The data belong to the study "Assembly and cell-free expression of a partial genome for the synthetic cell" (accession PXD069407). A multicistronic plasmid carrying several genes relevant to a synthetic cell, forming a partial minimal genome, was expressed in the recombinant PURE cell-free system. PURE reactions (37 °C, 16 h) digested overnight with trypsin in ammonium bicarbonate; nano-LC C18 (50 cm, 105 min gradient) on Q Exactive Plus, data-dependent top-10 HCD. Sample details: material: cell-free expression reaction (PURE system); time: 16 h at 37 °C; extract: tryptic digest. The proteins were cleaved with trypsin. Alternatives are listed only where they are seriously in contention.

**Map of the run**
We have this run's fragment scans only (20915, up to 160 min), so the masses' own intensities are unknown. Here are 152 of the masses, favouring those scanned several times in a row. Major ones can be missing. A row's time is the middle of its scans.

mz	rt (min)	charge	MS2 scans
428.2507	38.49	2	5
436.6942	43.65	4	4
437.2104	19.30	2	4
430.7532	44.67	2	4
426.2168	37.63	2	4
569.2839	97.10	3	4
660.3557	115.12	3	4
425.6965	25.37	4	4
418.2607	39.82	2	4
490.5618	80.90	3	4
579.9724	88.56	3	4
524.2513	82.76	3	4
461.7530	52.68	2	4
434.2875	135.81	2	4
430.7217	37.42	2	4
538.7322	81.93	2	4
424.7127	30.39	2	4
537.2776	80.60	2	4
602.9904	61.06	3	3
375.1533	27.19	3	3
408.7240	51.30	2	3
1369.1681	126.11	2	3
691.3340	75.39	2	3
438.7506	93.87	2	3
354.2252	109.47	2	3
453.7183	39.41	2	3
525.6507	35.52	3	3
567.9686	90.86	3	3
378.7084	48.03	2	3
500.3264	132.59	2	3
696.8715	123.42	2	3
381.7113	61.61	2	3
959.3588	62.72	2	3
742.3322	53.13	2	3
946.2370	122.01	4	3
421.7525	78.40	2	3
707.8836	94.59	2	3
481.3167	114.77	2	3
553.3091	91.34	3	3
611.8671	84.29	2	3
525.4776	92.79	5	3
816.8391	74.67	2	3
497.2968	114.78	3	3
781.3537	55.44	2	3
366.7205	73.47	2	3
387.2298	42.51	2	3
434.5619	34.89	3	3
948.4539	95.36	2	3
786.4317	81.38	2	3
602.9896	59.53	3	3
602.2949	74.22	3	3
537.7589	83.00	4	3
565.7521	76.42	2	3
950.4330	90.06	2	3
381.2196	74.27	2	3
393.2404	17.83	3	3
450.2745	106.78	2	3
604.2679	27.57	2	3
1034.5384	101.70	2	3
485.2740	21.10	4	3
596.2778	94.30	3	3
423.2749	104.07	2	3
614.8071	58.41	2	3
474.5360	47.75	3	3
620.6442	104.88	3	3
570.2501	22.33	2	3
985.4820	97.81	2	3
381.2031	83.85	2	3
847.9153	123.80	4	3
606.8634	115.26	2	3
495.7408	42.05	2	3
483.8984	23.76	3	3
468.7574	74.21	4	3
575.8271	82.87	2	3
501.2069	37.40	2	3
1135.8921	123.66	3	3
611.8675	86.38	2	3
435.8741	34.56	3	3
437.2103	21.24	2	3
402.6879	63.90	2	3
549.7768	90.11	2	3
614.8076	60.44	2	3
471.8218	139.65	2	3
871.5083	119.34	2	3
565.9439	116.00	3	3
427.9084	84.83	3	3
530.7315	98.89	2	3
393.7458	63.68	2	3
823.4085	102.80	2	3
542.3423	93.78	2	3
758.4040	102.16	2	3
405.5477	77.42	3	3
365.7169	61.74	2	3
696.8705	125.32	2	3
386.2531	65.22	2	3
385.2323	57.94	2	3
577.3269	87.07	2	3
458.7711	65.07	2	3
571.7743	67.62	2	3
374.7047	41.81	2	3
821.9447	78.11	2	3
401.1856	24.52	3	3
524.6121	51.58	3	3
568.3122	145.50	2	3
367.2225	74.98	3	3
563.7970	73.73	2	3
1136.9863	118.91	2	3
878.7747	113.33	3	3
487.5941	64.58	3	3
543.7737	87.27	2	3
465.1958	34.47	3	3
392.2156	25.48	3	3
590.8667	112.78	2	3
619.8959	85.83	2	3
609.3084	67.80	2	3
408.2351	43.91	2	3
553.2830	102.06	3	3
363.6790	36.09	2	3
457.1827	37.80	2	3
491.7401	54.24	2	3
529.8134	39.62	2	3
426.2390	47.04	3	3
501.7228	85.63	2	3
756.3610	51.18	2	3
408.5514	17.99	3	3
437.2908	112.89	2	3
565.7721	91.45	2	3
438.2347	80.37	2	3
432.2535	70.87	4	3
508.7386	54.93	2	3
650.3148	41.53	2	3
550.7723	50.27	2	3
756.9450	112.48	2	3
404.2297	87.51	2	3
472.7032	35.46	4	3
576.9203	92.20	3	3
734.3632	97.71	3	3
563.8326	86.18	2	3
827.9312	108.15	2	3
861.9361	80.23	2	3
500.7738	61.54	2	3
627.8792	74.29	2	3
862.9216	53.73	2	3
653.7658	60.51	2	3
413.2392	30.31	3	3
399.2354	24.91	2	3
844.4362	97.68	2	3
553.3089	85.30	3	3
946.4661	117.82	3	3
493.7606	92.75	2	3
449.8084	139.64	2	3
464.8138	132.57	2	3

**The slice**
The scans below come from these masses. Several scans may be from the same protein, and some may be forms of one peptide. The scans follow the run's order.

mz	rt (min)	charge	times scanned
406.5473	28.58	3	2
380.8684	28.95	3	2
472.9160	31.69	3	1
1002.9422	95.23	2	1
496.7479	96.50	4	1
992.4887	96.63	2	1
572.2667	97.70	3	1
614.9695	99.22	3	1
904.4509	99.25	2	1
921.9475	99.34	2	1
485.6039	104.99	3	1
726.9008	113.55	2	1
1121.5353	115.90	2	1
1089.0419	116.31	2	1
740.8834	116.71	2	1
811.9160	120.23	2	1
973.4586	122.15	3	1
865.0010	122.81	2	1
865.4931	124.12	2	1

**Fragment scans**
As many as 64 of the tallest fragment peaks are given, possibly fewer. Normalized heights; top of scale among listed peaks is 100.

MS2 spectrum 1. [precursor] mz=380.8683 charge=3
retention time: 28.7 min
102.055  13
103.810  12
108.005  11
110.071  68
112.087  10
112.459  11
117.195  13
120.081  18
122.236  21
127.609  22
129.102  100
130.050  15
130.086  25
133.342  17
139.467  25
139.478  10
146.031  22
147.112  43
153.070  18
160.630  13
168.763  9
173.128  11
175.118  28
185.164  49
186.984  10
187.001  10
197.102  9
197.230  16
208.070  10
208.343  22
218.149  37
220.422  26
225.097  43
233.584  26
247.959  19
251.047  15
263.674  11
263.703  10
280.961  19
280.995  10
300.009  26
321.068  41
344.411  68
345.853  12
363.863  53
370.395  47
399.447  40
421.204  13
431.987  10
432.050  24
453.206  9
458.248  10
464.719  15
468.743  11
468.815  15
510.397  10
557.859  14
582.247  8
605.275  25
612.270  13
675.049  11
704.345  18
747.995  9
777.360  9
Sequences that fit:
- VISHVEEEAK [very high, 99%]
Explained peaks: 129.102 is y1-H2O | 110.071 is imm H | 185.164 is a2 | 147.112 is y1 | 218.149 is y2 | 130.086 is y1-NH3 | 605.275 is y5 | 704.345 is y6 | 464.719 is y8++ | 421.204 is y7++ | 102.055 is imm E | 453.206 is int. SHVE

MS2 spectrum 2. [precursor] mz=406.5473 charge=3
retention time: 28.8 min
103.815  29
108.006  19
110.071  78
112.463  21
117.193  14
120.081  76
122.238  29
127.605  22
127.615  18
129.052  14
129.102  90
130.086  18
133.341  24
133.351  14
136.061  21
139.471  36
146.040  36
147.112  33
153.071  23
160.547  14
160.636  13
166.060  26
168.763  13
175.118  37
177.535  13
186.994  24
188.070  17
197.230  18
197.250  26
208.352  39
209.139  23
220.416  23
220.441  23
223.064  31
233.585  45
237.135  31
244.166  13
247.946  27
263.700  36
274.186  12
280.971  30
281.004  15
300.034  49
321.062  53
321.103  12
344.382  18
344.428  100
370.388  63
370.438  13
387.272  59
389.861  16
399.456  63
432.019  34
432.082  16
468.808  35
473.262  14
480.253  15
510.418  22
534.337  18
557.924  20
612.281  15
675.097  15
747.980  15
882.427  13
Sequences that fit:
- VHVHVEEGSPK [high, 90%]
Explained peaks: 129.102 is y1-H2O | 110.071 is imm H | 147.112 is y1 | 237.135 is b2 | 209.139 is a2 | 130.086 is y1-NH3 | 473.262 is b4 | 882.427 is y8 | 244.166 is y2

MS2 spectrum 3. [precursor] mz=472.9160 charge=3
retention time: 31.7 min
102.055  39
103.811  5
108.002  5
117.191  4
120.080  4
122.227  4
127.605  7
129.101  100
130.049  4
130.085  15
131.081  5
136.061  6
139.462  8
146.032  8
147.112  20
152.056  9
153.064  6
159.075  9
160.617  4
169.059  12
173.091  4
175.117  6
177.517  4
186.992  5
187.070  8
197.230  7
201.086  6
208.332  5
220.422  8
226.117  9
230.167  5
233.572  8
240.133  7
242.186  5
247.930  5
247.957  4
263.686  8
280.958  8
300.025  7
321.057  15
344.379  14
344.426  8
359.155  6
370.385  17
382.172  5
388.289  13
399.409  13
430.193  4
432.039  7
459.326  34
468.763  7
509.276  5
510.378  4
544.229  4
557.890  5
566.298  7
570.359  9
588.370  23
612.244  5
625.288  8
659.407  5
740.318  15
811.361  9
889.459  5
Sequences that fit: no peptide assigned

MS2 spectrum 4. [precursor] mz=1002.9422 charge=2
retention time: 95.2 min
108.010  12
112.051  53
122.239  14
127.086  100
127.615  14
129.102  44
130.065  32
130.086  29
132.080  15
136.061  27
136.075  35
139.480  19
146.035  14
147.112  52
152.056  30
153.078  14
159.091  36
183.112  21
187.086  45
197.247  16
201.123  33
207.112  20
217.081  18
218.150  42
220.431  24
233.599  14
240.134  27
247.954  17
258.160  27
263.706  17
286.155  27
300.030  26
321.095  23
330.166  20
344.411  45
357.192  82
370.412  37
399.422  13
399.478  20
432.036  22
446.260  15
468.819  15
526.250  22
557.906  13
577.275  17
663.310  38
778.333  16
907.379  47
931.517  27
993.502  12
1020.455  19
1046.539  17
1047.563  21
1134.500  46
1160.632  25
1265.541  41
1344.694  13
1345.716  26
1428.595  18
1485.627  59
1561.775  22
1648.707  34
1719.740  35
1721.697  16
Sequences that fit:
- VWAYGYMNIEDHSEYK [very high, 99%]
Explained peaks: 357.192 is b3 | 1485.627 is y12 | 147.112 is y1 | 907.379 is y7 | 1134.500 is y9 | 129.102 is y1-H2O | 1265.541 is y10 | 663.310 is y5 | 159.091 is imm W | 1719.740 is y14 | 136.075 is imm Y | 1648.707 is y13 | 130.086 is y1-NH3 | 286.155 is b2 | 258.160 is a2 | 526.250 is y4 | 1020.455 is y8 | 1428.595 is y11 | 577.275 is b5 | 778.333 is y6
Another precursor seems to contribute: ISELSEGQIDTLRDEVAK/2 at m/z 1002.02, with 201.123 is b2 | 218.150 is y2 | 330.166 is b3 | 446.260 is y4 | 931.517 is y8 | 1046.539 is y9

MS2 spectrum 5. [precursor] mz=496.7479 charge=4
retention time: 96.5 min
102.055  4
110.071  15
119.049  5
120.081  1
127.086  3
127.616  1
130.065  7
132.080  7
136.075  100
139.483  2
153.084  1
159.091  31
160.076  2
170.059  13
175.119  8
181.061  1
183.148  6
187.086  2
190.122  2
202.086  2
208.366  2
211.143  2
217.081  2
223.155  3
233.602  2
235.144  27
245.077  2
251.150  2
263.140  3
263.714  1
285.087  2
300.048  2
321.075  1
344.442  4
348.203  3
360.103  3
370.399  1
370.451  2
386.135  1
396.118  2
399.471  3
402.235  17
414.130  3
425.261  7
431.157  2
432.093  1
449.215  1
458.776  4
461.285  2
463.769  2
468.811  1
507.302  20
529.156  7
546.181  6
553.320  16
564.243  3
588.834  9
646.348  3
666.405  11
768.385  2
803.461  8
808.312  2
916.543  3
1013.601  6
Sequences that fit:
- YVWDEDYPLHIQHIR [very high, 99%]
Explained peaks: 136.075 is imm Y | 159.091 is imm W | 235.144 is a2 | 507.302 is y8++ | 402.235 is y6++ | 553.320 is y4 | 110.071 is imm H | 666.405 is y5 | 588.834 is y9++ | 803.461 is y6 | 175.119 is y1 | 425.261 is y3 | 1013.601 is y8 | 546.181 is int. WDED | 183.148 is int. PL-CO | 458.776 is y7++ | 102.055 is imm E | 916.543 is y7 | 360.103 is int. DED | 223.155 is int. LH-CO | 348.203 is int. PLH | 263.140 is b2 | 564.243 is b4 | 646.348 is y10++ | 217.081 is int. DE-CO | 251.150 is int. LH | 245.077 is int. DE | 431.157 is int. WDE | 808.312 is b6 | 768.385 is y12++ | 211.143 is int. PL | 461.285 is int. PLHI | 449.215 is b3

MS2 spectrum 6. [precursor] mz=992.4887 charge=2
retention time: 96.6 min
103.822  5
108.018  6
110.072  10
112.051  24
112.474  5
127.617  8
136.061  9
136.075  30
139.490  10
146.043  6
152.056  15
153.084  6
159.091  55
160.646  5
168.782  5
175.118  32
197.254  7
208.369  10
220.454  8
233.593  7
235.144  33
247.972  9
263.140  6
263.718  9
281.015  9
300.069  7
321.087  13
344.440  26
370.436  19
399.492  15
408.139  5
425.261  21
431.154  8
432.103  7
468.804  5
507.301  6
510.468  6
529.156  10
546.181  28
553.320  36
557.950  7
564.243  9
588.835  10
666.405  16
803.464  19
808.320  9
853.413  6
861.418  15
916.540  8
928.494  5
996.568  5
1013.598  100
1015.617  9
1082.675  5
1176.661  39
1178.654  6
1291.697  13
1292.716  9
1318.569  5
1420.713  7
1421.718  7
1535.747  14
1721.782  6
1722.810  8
The same neutral mass as scan 5, in a different charge state and at about the same time. Recurring here: that scan's y3, y4, y5, y6, y7, y8, y8++ and y9++.
Sequences that fit:
- YVWDEDYPLHIQHIR [very high, 99%]
Explained peaks: 1013.598 is y8 | 159.091 is imm W | 1176.661 is y9 | 553.320 is y4 | 235.144 is a2 | 175.118 is y1 | 136.075 is imm Y | 546.181 is int. WDED | 425.261 is y3 | 803.464 is y6 | 666.405 is y5 | 861.418 is y13++ | 1535.747 is y12 | 1291.697 is y10 | 110.072 is imm H | 588.835 is y9++ | 808.320 is b6 | 564.243 is b4 | 916.540 is y7 | 431.154 is int. WDE | 1420.713 is y11 | 1421.718 is y11 iso1 | 263.140 is b2 | 507.301 is y8++ | 1318.569 is b10 | 996.568 is y8-NH3 | 408.139 is int. EDY

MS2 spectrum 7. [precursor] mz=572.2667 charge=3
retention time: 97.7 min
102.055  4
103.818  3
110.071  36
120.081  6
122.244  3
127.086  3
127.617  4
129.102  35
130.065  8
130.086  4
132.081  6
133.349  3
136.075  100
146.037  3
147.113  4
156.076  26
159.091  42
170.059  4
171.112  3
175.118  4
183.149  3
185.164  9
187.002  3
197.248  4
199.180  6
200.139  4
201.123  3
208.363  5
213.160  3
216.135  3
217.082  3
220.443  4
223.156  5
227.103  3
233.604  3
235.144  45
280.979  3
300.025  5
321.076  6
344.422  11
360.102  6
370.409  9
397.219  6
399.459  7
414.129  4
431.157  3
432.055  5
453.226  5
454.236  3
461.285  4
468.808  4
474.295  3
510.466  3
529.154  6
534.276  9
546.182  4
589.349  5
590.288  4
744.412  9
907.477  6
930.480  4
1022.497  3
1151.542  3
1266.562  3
Against scan 5, the neutral mass is about 269.18 Da lighter. Shifted by that mass, divided by the ion's charge: scan 5's y3 to 156.076 (y1 here), y5 to 397.219 (y3 here), y6 to 534.276 (y4 here), y8 to 744.412 (y6 here), y9++ to 454.236 (y7++ here).
Sequences that fit:
- YVWDEDYPLHIQH [very high, 99%]
Explained peaks: 136.075 is imm Y | 235.144 is a2 | 159.091 is imm W | 110.071 is imm H | 156.076 is y1 | 744.412 is y6 | 534.276 is y4 | 360.102 is int. DED | 397.219 is y3 | 907.477 is y7 | 102.055 is imm E | 461.285 is int. PLHI | 546.182 is int. WDED | 1022.497 is y8 | 454.236 is y7++ | 1266.562 is y10 | 431.157 is int. WDE | 1151.542 is y9

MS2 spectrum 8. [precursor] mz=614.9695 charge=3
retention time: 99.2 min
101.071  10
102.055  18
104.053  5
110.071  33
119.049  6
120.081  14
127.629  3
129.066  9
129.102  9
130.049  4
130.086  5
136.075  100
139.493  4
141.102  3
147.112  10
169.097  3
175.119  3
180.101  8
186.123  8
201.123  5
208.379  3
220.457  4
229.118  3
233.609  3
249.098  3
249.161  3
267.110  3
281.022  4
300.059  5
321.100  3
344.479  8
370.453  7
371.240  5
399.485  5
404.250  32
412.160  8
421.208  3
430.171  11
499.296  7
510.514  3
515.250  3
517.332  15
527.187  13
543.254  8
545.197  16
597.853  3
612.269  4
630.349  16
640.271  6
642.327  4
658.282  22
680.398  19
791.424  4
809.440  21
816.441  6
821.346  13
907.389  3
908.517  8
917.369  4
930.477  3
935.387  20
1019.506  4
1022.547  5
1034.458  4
Sequences that fit:
- EHYDLYNVEYISGLK [very high, 99%]
Explained peaks: 136.075 is imm Y | 110.071 is imm H | 404.250 is y4 | 658.282 is b5 | 809.440 is y7 | 935.387 is b7 | 680.398 is y6 | 102.055 is a1 | 545.197 is b4 | 517.332 is y5 | 527.187 is b4-H2O | 821.346 is b6 | 430.171 is b3 | 147.112 is y1 | 129.102 is y1-H2O | 908.517 is y8 | 412.160 is b3-H2O | 640.271 is b5-H2O | 1022.547 is y9 | 201.123 is int. IS | 130.086 is y1-NH3 | 917.369 is b7-H2O | 791.424 is y7-H2O | 1034.458 is b8 | 229.118 is int. DL | 421.208 is int. YISG | 907.389 is a7 | 267.110 is b2 | 249.098 is b2-H2O
Another precursor seems to contribute: LM(+15.99)TEFNYNSVMQVPR/3 at m/z 615.63, with 175.119 is y1 | 371.240 is y3 | 499.296 is y4 | 816.441 is y7 | 930.477 is y8

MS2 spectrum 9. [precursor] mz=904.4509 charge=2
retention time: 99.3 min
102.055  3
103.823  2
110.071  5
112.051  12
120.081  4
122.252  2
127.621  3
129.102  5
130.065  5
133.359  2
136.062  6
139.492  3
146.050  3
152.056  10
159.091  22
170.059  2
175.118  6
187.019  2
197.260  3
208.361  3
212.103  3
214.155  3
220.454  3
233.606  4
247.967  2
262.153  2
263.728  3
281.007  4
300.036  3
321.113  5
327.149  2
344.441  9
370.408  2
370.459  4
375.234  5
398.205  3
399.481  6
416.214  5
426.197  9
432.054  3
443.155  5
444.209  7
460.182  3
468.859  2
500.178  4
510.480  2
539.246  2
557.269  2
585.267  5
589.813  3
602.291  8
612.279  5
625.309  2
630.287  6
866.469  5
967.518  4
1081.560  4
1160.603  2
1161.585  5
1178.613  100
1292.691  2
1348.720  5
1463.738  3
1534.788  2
Sequences that fit:
- WSADGLPNTYNTIISR [very high, 99%]
Explained peaks: 1178.613 is y10 | 159.091 is imm W | 602.291 is a6 | 630.287 is b6 | 175.118 is y1 | 612.279 is b6-H2O | 375.234 is y3 | 1348.720 is y12 | 1161.585 is y10-NH3 | 866.469 is y7 | 967.518 is y8 | 1081.560 is y9 | 589.813 is y10++ | 1463.738 is y13 | 460.182 is b4 | 212.103 is int. PN | 1160.603 is y10-H2O | 1534.788 is y14 | 262.153 is y2

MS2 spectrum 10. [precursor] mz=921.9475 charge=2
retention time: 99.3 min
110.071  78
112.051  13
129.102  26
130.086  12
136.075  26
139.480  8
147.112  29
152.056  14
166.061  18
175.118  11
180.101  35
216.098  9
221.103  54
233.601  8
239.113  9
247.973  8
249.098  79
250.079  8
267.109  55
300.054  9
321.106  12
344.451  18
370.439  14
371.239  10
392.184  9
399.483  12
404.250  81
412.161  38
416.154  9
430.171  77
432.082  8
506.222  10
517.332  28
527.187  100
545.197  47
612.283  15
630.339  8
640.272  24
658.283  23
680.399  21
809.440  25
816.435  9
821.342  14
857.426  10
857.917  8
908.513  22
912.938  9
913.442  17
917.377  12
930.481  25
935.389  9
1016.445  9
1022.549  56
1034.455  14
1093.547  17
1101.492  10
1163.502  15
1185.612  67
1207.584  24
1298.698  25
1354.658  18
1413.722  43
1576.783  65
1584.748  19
The same neutral mass as scan 8, at another charge and at about the same time. Recurring here: scan 8's b8, y1, y4, y5, y6, y7, y8 and y9.
Sequences that fit:
- EHYDLYNVEYISGLK [very high, 99%]
Explained peaks: 527.187 is b4-H2O | 404.250 is y4 | 249.098 is b2-H2O | 110.071 is imm H | 430.171 is b3 | 1185.612 is y10 | 1576.783 is y13 | 1022.549 is y9 | 267.109 is b2 | 545.197 is b4 | 1413.722 is y12 | 412.161 is b3-H2O | 147.112 is y1 | 517.332 is y5 | 136.075 is imm Y | 129.102 is y1-H2O | 1298.698 is y11 | 809.440 is y7 | 640.272 is b5-H2O | 658.283 is b5 | 908.513 is y8 | 680.399 is y6 | 913.442 is p-NH3++ | 1163.502 is b9 | 821.342 is b6 | 1034.455 is b8 | 917.377 is b7-H2O | 130.086 is y1-NH3 | 857.426 is y14++ | 506.222 is int. DLYN | 392.184 is int. YDL | 416.154 is int. HYD | 935.389 is b7 | 912.938 is p-H2O++ | 239.113 is a2 | 1016.445 is b8-H2O
Another precursor seems to contribute: LM(+15.99)TEFNYNSVMQVPR/2 at m/z 922.94, with 175.118 is y1 | 371.239 is y3 | 630.339 is y5 | 816.435 is y7 | 930.481 is y8 | 1093.547 is y9 | 1207.584 is y10 | 1354.658 is y11 | 1584.748 is y13

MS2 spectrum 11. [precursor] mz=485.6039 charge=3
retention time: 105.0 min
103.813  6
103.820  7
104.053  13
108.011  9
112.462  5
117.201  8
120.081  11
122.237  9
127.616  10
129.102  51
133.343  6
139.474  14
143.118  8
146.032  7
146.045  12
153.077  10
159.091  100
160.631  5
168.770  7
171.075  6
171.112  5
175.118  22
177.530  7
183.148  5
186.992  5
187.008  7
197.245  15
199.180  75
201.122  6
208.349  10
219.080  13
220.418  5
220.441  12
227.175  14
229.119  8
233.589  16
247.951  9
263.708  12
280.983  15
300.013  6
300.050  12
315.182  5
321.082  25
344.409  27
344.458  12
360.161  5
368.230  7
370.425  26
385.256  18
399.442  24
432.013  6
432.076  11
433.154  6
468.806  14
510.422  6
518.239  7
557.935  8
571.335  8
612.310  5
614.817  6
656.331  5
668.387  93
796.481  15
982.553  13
Sequences that fit:
- ILDMWKPWPIR [very high, 99%]
Explained peaks: 159.091 is imm W | 668.387 is y5 | 199.180 is a2 | 175.118 is y1 | 385.256 is y3 | 796.481 is y6 | 227.175 is b2 | 982.553 is y7 | 104.053 is imm M | 571.335 is y4 | 229.119 is int. LD | 368.230 is y3-NH3 | 201.122 is int. LD-CO | 614.817 is y9++ | 433.154 is int. DMW | 360.161 is int. LDM | 315.182 is int. WK

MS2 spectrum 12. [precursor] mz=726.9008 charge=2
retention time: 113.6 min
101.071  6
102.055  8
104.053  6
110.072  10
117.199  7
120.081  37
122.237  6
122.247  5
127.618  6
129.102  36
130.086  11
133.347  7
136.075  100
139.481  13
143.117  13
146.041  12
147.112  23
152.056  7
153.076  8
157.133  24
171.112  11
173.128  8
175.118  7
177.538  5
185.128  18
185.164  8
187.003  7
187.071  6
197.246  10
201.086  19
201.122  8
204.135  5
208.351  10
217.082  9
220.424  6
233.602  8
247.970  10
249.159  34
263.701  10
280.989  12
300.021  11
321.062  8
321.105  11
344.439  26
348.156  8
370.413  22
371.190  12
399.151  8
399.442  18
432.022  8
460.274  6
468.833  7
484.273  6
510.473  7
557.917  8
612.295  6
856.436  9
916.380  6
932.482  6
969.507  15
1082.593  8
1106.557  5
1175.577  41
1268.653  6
Sequences that fit:
- ALDAIIASVTESLK, carrying a sodium ion in place of a proton (+21.982 Da) at an undetermined site [low, 40%]
- another sequence or form [low, 60%]
Explained peaks: 1175.577 is b12-H2O | 129.102 is y1-H2O | 157.133 is a2 | 147.112 is y1 | 185.128 is b2 | 969.507 is y9 | 371.190 is b4 | 130.086 is y1-NH3 | 856.436 is y8 | 1082.593 is y10 | 1268.653 is y12 | 484.273 is b5 | 1106.557 is b11

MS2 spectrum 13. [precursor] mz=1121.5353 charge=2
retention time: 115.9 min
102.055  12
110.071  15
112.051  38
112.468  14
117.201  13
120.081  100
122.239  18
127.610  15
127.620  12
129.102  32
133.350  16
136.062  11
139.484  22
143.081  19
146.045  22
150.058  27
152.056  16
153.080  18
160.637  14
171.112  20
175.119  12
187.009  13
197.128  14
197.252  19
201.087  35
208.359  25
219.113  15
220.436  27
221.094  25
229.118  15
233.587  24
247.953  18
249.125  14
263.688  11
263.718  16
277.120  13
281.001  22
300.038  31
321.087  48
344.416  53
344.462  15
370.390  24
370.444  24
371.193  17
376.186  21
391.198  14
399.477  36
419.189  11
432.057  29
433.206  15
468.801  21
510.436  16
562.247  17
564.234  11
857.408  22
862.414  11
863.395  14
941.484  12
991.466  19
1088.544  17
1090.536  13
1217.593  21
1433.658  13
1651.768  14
Sequences that fit: no peptide assigned

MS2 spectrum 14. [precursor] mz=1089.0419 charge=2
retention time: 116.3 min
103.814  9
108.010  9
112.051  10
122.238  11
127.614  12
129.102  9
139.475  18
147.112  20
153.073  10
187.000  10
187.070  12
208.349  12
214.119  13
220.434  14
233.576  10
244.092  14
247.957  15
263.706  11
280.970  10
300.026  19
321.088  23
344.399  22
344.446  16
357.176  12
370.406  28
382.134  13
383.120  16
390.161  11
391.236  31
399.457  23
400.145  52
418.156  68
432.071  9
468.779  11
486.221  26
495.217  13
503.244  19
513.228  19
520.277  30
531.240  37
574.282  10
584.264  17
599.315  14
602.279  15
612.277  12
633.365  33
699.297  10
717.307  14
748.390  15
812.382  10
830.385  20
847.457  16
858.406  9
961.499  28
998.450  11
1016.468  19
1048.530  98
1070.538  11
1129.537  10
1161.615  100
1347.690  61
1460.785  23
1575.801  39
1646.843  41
Sequences that fit:
- SSGGEIADLWLSNVDLELMK [very high, 99%]
Explained peaks: 1161.615 is y10 | 1048.530 is y9 | 418.156 is b5 | 1347.690 is y11 | 400.145 is b5-H2O | 1646.843 is y14 | 1575.801 is y13 | 531.240 is b6 | 633.365 is y5 | 391.236 is y3 | 520.277 is y4 | 961.499 is y8 | 1460.785 is y12 | 147.112 is y1 | 830.385 is b9 | 1016.468 is b10 | 513.228 is b6-H2O | 503.244 is a6 | 584.264 is b7-H2O | 847.457 is y7 | 748.390 is y6 | 602.279 is b7 | 717.307 is b8 | 244.092 is int. GGE | 214.119 is int. NV | 187.070 is int. GE | 357.176 is int. GGEI | 390.161 is a5 | 998.450 is b10-H2O | 812.382 is b9-H2O | 574.282 is a7 | 699.297 is b8-H2O | 1129.537 is b11 | 129.102 is y1-H2O

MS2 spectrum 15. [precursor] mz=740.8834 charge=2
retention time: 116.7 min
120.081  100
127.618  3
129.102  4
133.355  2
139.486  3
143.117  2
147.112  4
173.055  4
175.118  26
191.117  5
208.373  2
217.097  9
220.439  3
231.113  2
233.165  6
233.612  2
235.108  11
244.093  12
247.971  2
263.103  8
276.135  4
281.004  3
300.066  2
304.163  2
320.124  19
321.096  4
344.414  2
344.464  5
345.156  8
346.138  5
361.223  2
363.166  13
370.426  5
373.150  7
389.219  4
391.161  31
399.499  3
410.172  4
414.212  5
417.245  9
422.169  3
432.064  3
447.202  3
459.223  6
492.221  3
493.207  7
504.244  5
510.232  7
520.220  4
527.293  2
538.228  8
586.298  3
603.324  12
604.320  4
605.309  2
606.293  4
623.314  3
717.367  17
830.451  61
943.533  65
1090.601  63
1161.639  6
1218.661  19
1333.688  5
Sequences that fit:
- FDGAFIINWLER [very high, 99%]
Explained peaks: 120.081 is imm F | 943.533 is y7 | 1090.601 is y8 | 830.451 is y6 | 391.161 is b4 | 175.118 is y1 | 1218.661 is y10 | 320.124 is b3 | 717.367 is y5 | 363.166 is a4 | 244.093 is int. DGA | 603.324 is y4 | 235.108 is a2 | 417.245 is y3 | 263.103 is b2 | 538.228 is b5 | 373.150 is b4-H2O | 510.232 is a5 | 1161.639 is y9 | 1333.688 is y11 | 414.212 is int. INW | 173.055 is int. DG | 389.219 is int. GAFI | 520.220 is b5-H2O | 276.135 is int. GAF | 586.298 is y4-NH3 | 527.293 is int. IINW | 304.163 is y2

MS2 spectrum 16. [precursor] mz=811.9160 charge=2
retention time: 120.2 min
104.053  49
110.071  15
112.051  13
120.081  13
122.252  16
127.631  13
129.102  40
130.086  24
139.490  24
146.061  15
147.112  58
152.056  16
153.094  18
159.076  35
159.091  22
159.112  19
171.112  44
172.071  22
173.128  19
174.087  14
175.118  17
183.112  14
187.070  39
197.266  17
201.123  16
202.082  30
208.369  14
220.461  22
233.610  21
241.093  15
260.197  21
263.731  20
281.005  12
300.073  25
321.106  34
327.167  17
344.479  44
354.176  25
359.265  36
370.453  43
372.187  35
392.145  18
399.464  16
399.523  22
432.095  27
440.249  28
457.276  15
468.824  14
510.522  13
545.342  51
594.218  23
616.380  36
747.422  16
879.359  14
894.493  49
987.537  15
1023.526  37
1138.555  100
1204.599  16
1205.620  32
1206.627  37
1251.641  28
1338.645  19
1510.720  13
Sequences that fit:
- IGNSLDEFMAWVLK [very high, 99%]
Explained peaks: 1138.555 is y9 | 147.112 is y1 | 545.342 is y4 | 104.053 is imm M | 894.493 is y7 | 171.112 is b2 | 129.102 is y1-H2O | 1023.526 is y8 | 616.380 is y5 | 359.265 is y3 | 372.187 is b4 | 1251.641 is y10 | 354.176 is b4-H2O | 130.086 is y1-NH3 | 159.091 is imm W | 260.197 is y2 | 392.145 is int. DEF | 747.422 is y6 | 120.081 is imm F

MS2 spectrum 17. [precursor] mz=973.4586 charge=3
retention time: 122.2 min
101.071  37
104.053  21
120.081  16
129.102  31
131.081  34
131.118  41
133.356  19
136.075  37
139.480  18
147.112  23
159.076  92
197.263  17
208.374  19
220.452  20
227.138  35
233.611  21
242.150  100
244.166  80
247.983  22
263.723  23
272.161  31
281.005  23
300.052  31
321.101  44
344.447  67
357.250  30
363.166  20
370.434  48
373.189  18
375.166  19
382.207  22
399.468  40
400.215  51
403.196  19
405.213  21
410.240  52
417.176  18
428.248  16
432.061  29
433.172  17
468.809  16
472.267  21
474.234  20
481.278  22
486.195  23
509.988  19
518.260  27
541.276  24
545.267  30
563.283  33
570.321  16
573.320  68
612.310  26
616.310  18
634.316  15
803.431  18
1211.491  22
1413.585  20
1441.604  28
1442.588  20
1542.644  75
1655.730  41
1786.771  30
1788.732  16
Sequences that fit:
- SALQYAASVAGLMITTEC(+305.07)MVTDLPK [high, 90%]
Explained peaks: 242.150 is int. LQ | 159.076 is b2 | 244.166 is y2 | 1542.644 is y11 | 573.320 is y5 | 400.215 is b4 | 1655.730 is y12 | 101.071 is imm Q | 136.075 is imm Y | 227.138 is y2-NH3 | 131.081 is a2 | 563.283 is b5 | 272.161 is b3 | 129.102 is y1-H2O | 357.250 is y3 | 1786.771 is y13 | 545.267 is b5-H2O | 1441.604 is y10 | 147.112 is y1 | 1211.491 is y8 | 382.207 is b4-H2O | 104.053 is imm M | 405.213 is int. LQY | 363.166 is int. QYA | 373.189 is int. AGLM | 803.431 is y7 | 616.310 is b6-H2O | 634.316 is b6

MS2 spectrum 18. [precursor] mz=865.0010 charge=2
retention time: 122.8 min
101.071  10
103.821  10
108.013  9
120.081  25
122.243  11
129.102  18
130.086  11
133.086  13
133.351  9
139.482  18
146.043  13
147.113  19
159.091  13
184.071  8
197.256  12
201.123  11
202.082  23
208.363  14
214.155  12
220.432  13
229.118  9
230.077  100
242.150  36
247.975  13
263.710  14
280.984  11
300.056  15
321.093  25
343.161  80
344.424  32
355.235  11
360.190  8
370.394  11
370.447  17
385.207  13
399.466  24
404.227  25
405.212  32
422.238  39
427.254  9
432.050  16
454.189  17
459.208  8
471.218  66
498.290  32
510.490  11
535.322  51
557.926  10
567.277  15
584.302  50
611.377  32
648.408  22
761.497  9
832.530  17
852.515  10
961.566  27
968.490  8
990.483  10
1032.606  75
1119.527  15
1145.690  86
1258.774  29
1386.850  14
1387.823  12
Sequences that fit:
- NDIQIIAEALLIQFK [very high, 99%]
Explained peaks: 230.077 is b2 | 1145.690 is y10 | 343.161 is b3 | 1032.606 is y9 | 471.218 is b4 | 535.322 is y4 | 584.302 is b5 | 422.238 is y3 | 242.150 is int. IQ | 405.212 is y3-NH3 | 1258.774 is y11 | 961.566 is y8 | 404.227 is y3-H2O | 120.081 is imm F | 202.082 is a2 | 648.408 is y5 | 147.113 is y1 | 129.102 is y1-H2O | 832.530 is y7 | 454.189 is b4-NH3 | 567.277 is b5-NH3 | 385.207 is int. IAEA | 214.155 is int. IQ-CO | 355.235 is int. IQI | 130.086 is y1-NH3 | 201.123 is int. DI-CO | 101.071 is imm Q | 229.118 is int. DI | 427.254 is int. IIAE | 761.497 is y6

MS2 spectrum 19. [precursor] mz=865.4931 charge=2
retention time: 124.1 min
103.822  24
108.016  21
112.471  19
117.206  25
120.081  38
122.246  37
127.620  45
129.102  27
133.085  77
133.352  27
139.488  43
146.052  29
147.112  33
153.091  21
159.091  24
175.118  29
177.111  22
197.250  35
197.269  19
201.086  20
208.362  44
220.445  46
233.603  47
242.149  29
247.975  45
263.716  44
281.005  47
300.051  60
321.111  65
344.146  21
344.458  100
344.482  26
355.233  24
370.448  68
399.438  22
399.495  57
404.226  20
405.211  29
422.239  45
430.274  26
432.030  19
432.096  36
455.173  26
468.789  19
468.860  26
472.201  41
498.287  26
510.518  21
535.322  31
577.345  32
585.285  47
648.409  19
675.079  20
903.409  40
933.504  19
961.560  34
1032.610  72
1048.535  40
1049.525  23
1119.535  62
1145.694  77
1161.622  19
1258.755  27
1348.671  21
Relative to scan 18, the neutral mass is about 0.98 Da heavier. Recurring here: scan 18's y1, y3, y4, y5, y8, y9, y10 and y11. Shifted by that mass: scan 18's b3 to 344.146, b4 to 472.201, b5 to 585.285.
Sequences that fit:
- N(+0.98)DIQIIAEALLIQFK [high, 95%]
Explained peaks: 1145.694 is y10 | 1032.610 is y9 | 585.285 is b5 | 422.239 is y3 | 472.201 is b4 | 120.081 is imm F | 961.560 is y8 | 147.112 is y1 | 535.322 is y4 | 405.211 is y3-NH3 | 129.102 is y1-H2O | 1258.755 is y11 | 455.173 is b4-NH3 | 355.233 is int. IQI | 344.146 is b3 | 404.226 is y3-H2O | 648.409 is y5

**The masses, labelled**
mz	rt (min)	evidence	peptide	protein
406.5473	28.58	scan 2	VHVHVEEGSPK	uspF
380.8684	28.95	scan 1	VISHVEEEAK	uspF
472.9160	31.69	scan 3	not assigned	-
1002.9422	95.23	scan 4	VWAYGYMNIEDHSEYK	DNA polymerase (P03680)
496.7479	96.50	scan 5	YVWDEDYPLHIQHIR	DNA polymerase (P03680)
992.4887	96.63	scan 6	YVWDEDYPLHIQHIR	DNA polymerase (P03680)
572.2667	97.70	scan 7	YVWDEDYPLHIQH	DNA polymerase (P03680)
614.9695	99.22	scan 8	EHYDLYNVEYISGLK	DNA polymerase (P03680)
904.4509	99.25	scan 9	WSADGLPNTYNTIISR	DNA polymerase (P03680)
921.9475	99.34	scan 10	EHYDLYNVEYISGLK	DNA polymerase (P03680)
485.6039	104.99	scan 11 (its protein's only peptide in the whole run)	ILDMWKPWPIR	pgpA (rests on one peptide)
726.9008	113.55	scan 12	ALDAIIASVTESLK with a sodium ion in place of a proton (+21.982 Da); the site is not settled (only a guess)	hupB, if the peptide is right
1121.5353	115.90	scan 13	not assigned	-
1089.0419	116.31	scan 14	SSGGEIADLWLSNVDLELMK	DNA polymerase (P03680)
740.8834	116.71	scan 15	FDGAFIINWLER	DNA polymerase (P03680)
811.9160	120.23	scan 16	IGNSLDEFMAWVLK	DNA polymerase (P03680)
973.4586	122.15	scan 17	SALQYAASVAGLMITTEC(+305.07)MVTDLPK	groEL
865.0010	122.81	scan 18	NDIQIIAEALLIQFK	DNA polymerase (P03680)
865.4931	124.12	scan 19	N(+0.98)DIQIIAEALLIQFK	DNA polymerase (P03680)

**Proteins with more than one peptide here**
- Scans 1 and 2: 2 peptides of Universal stress protein F (uspF, P37903, Escherichia coli). These scans cover residues 20-29 and 86-96 of its 144 residues.
- Scans 4, 5, 6, 7, 8, 9, 10, 14, 15, 16, 18 and 19: 9 peptides of DNA polymerase (2, P03680, Bacillus phage phi29). These scans cover residues 24-53, 65-76, 81-96, 168-182, 275-289 and 318-352 of its 575 residues.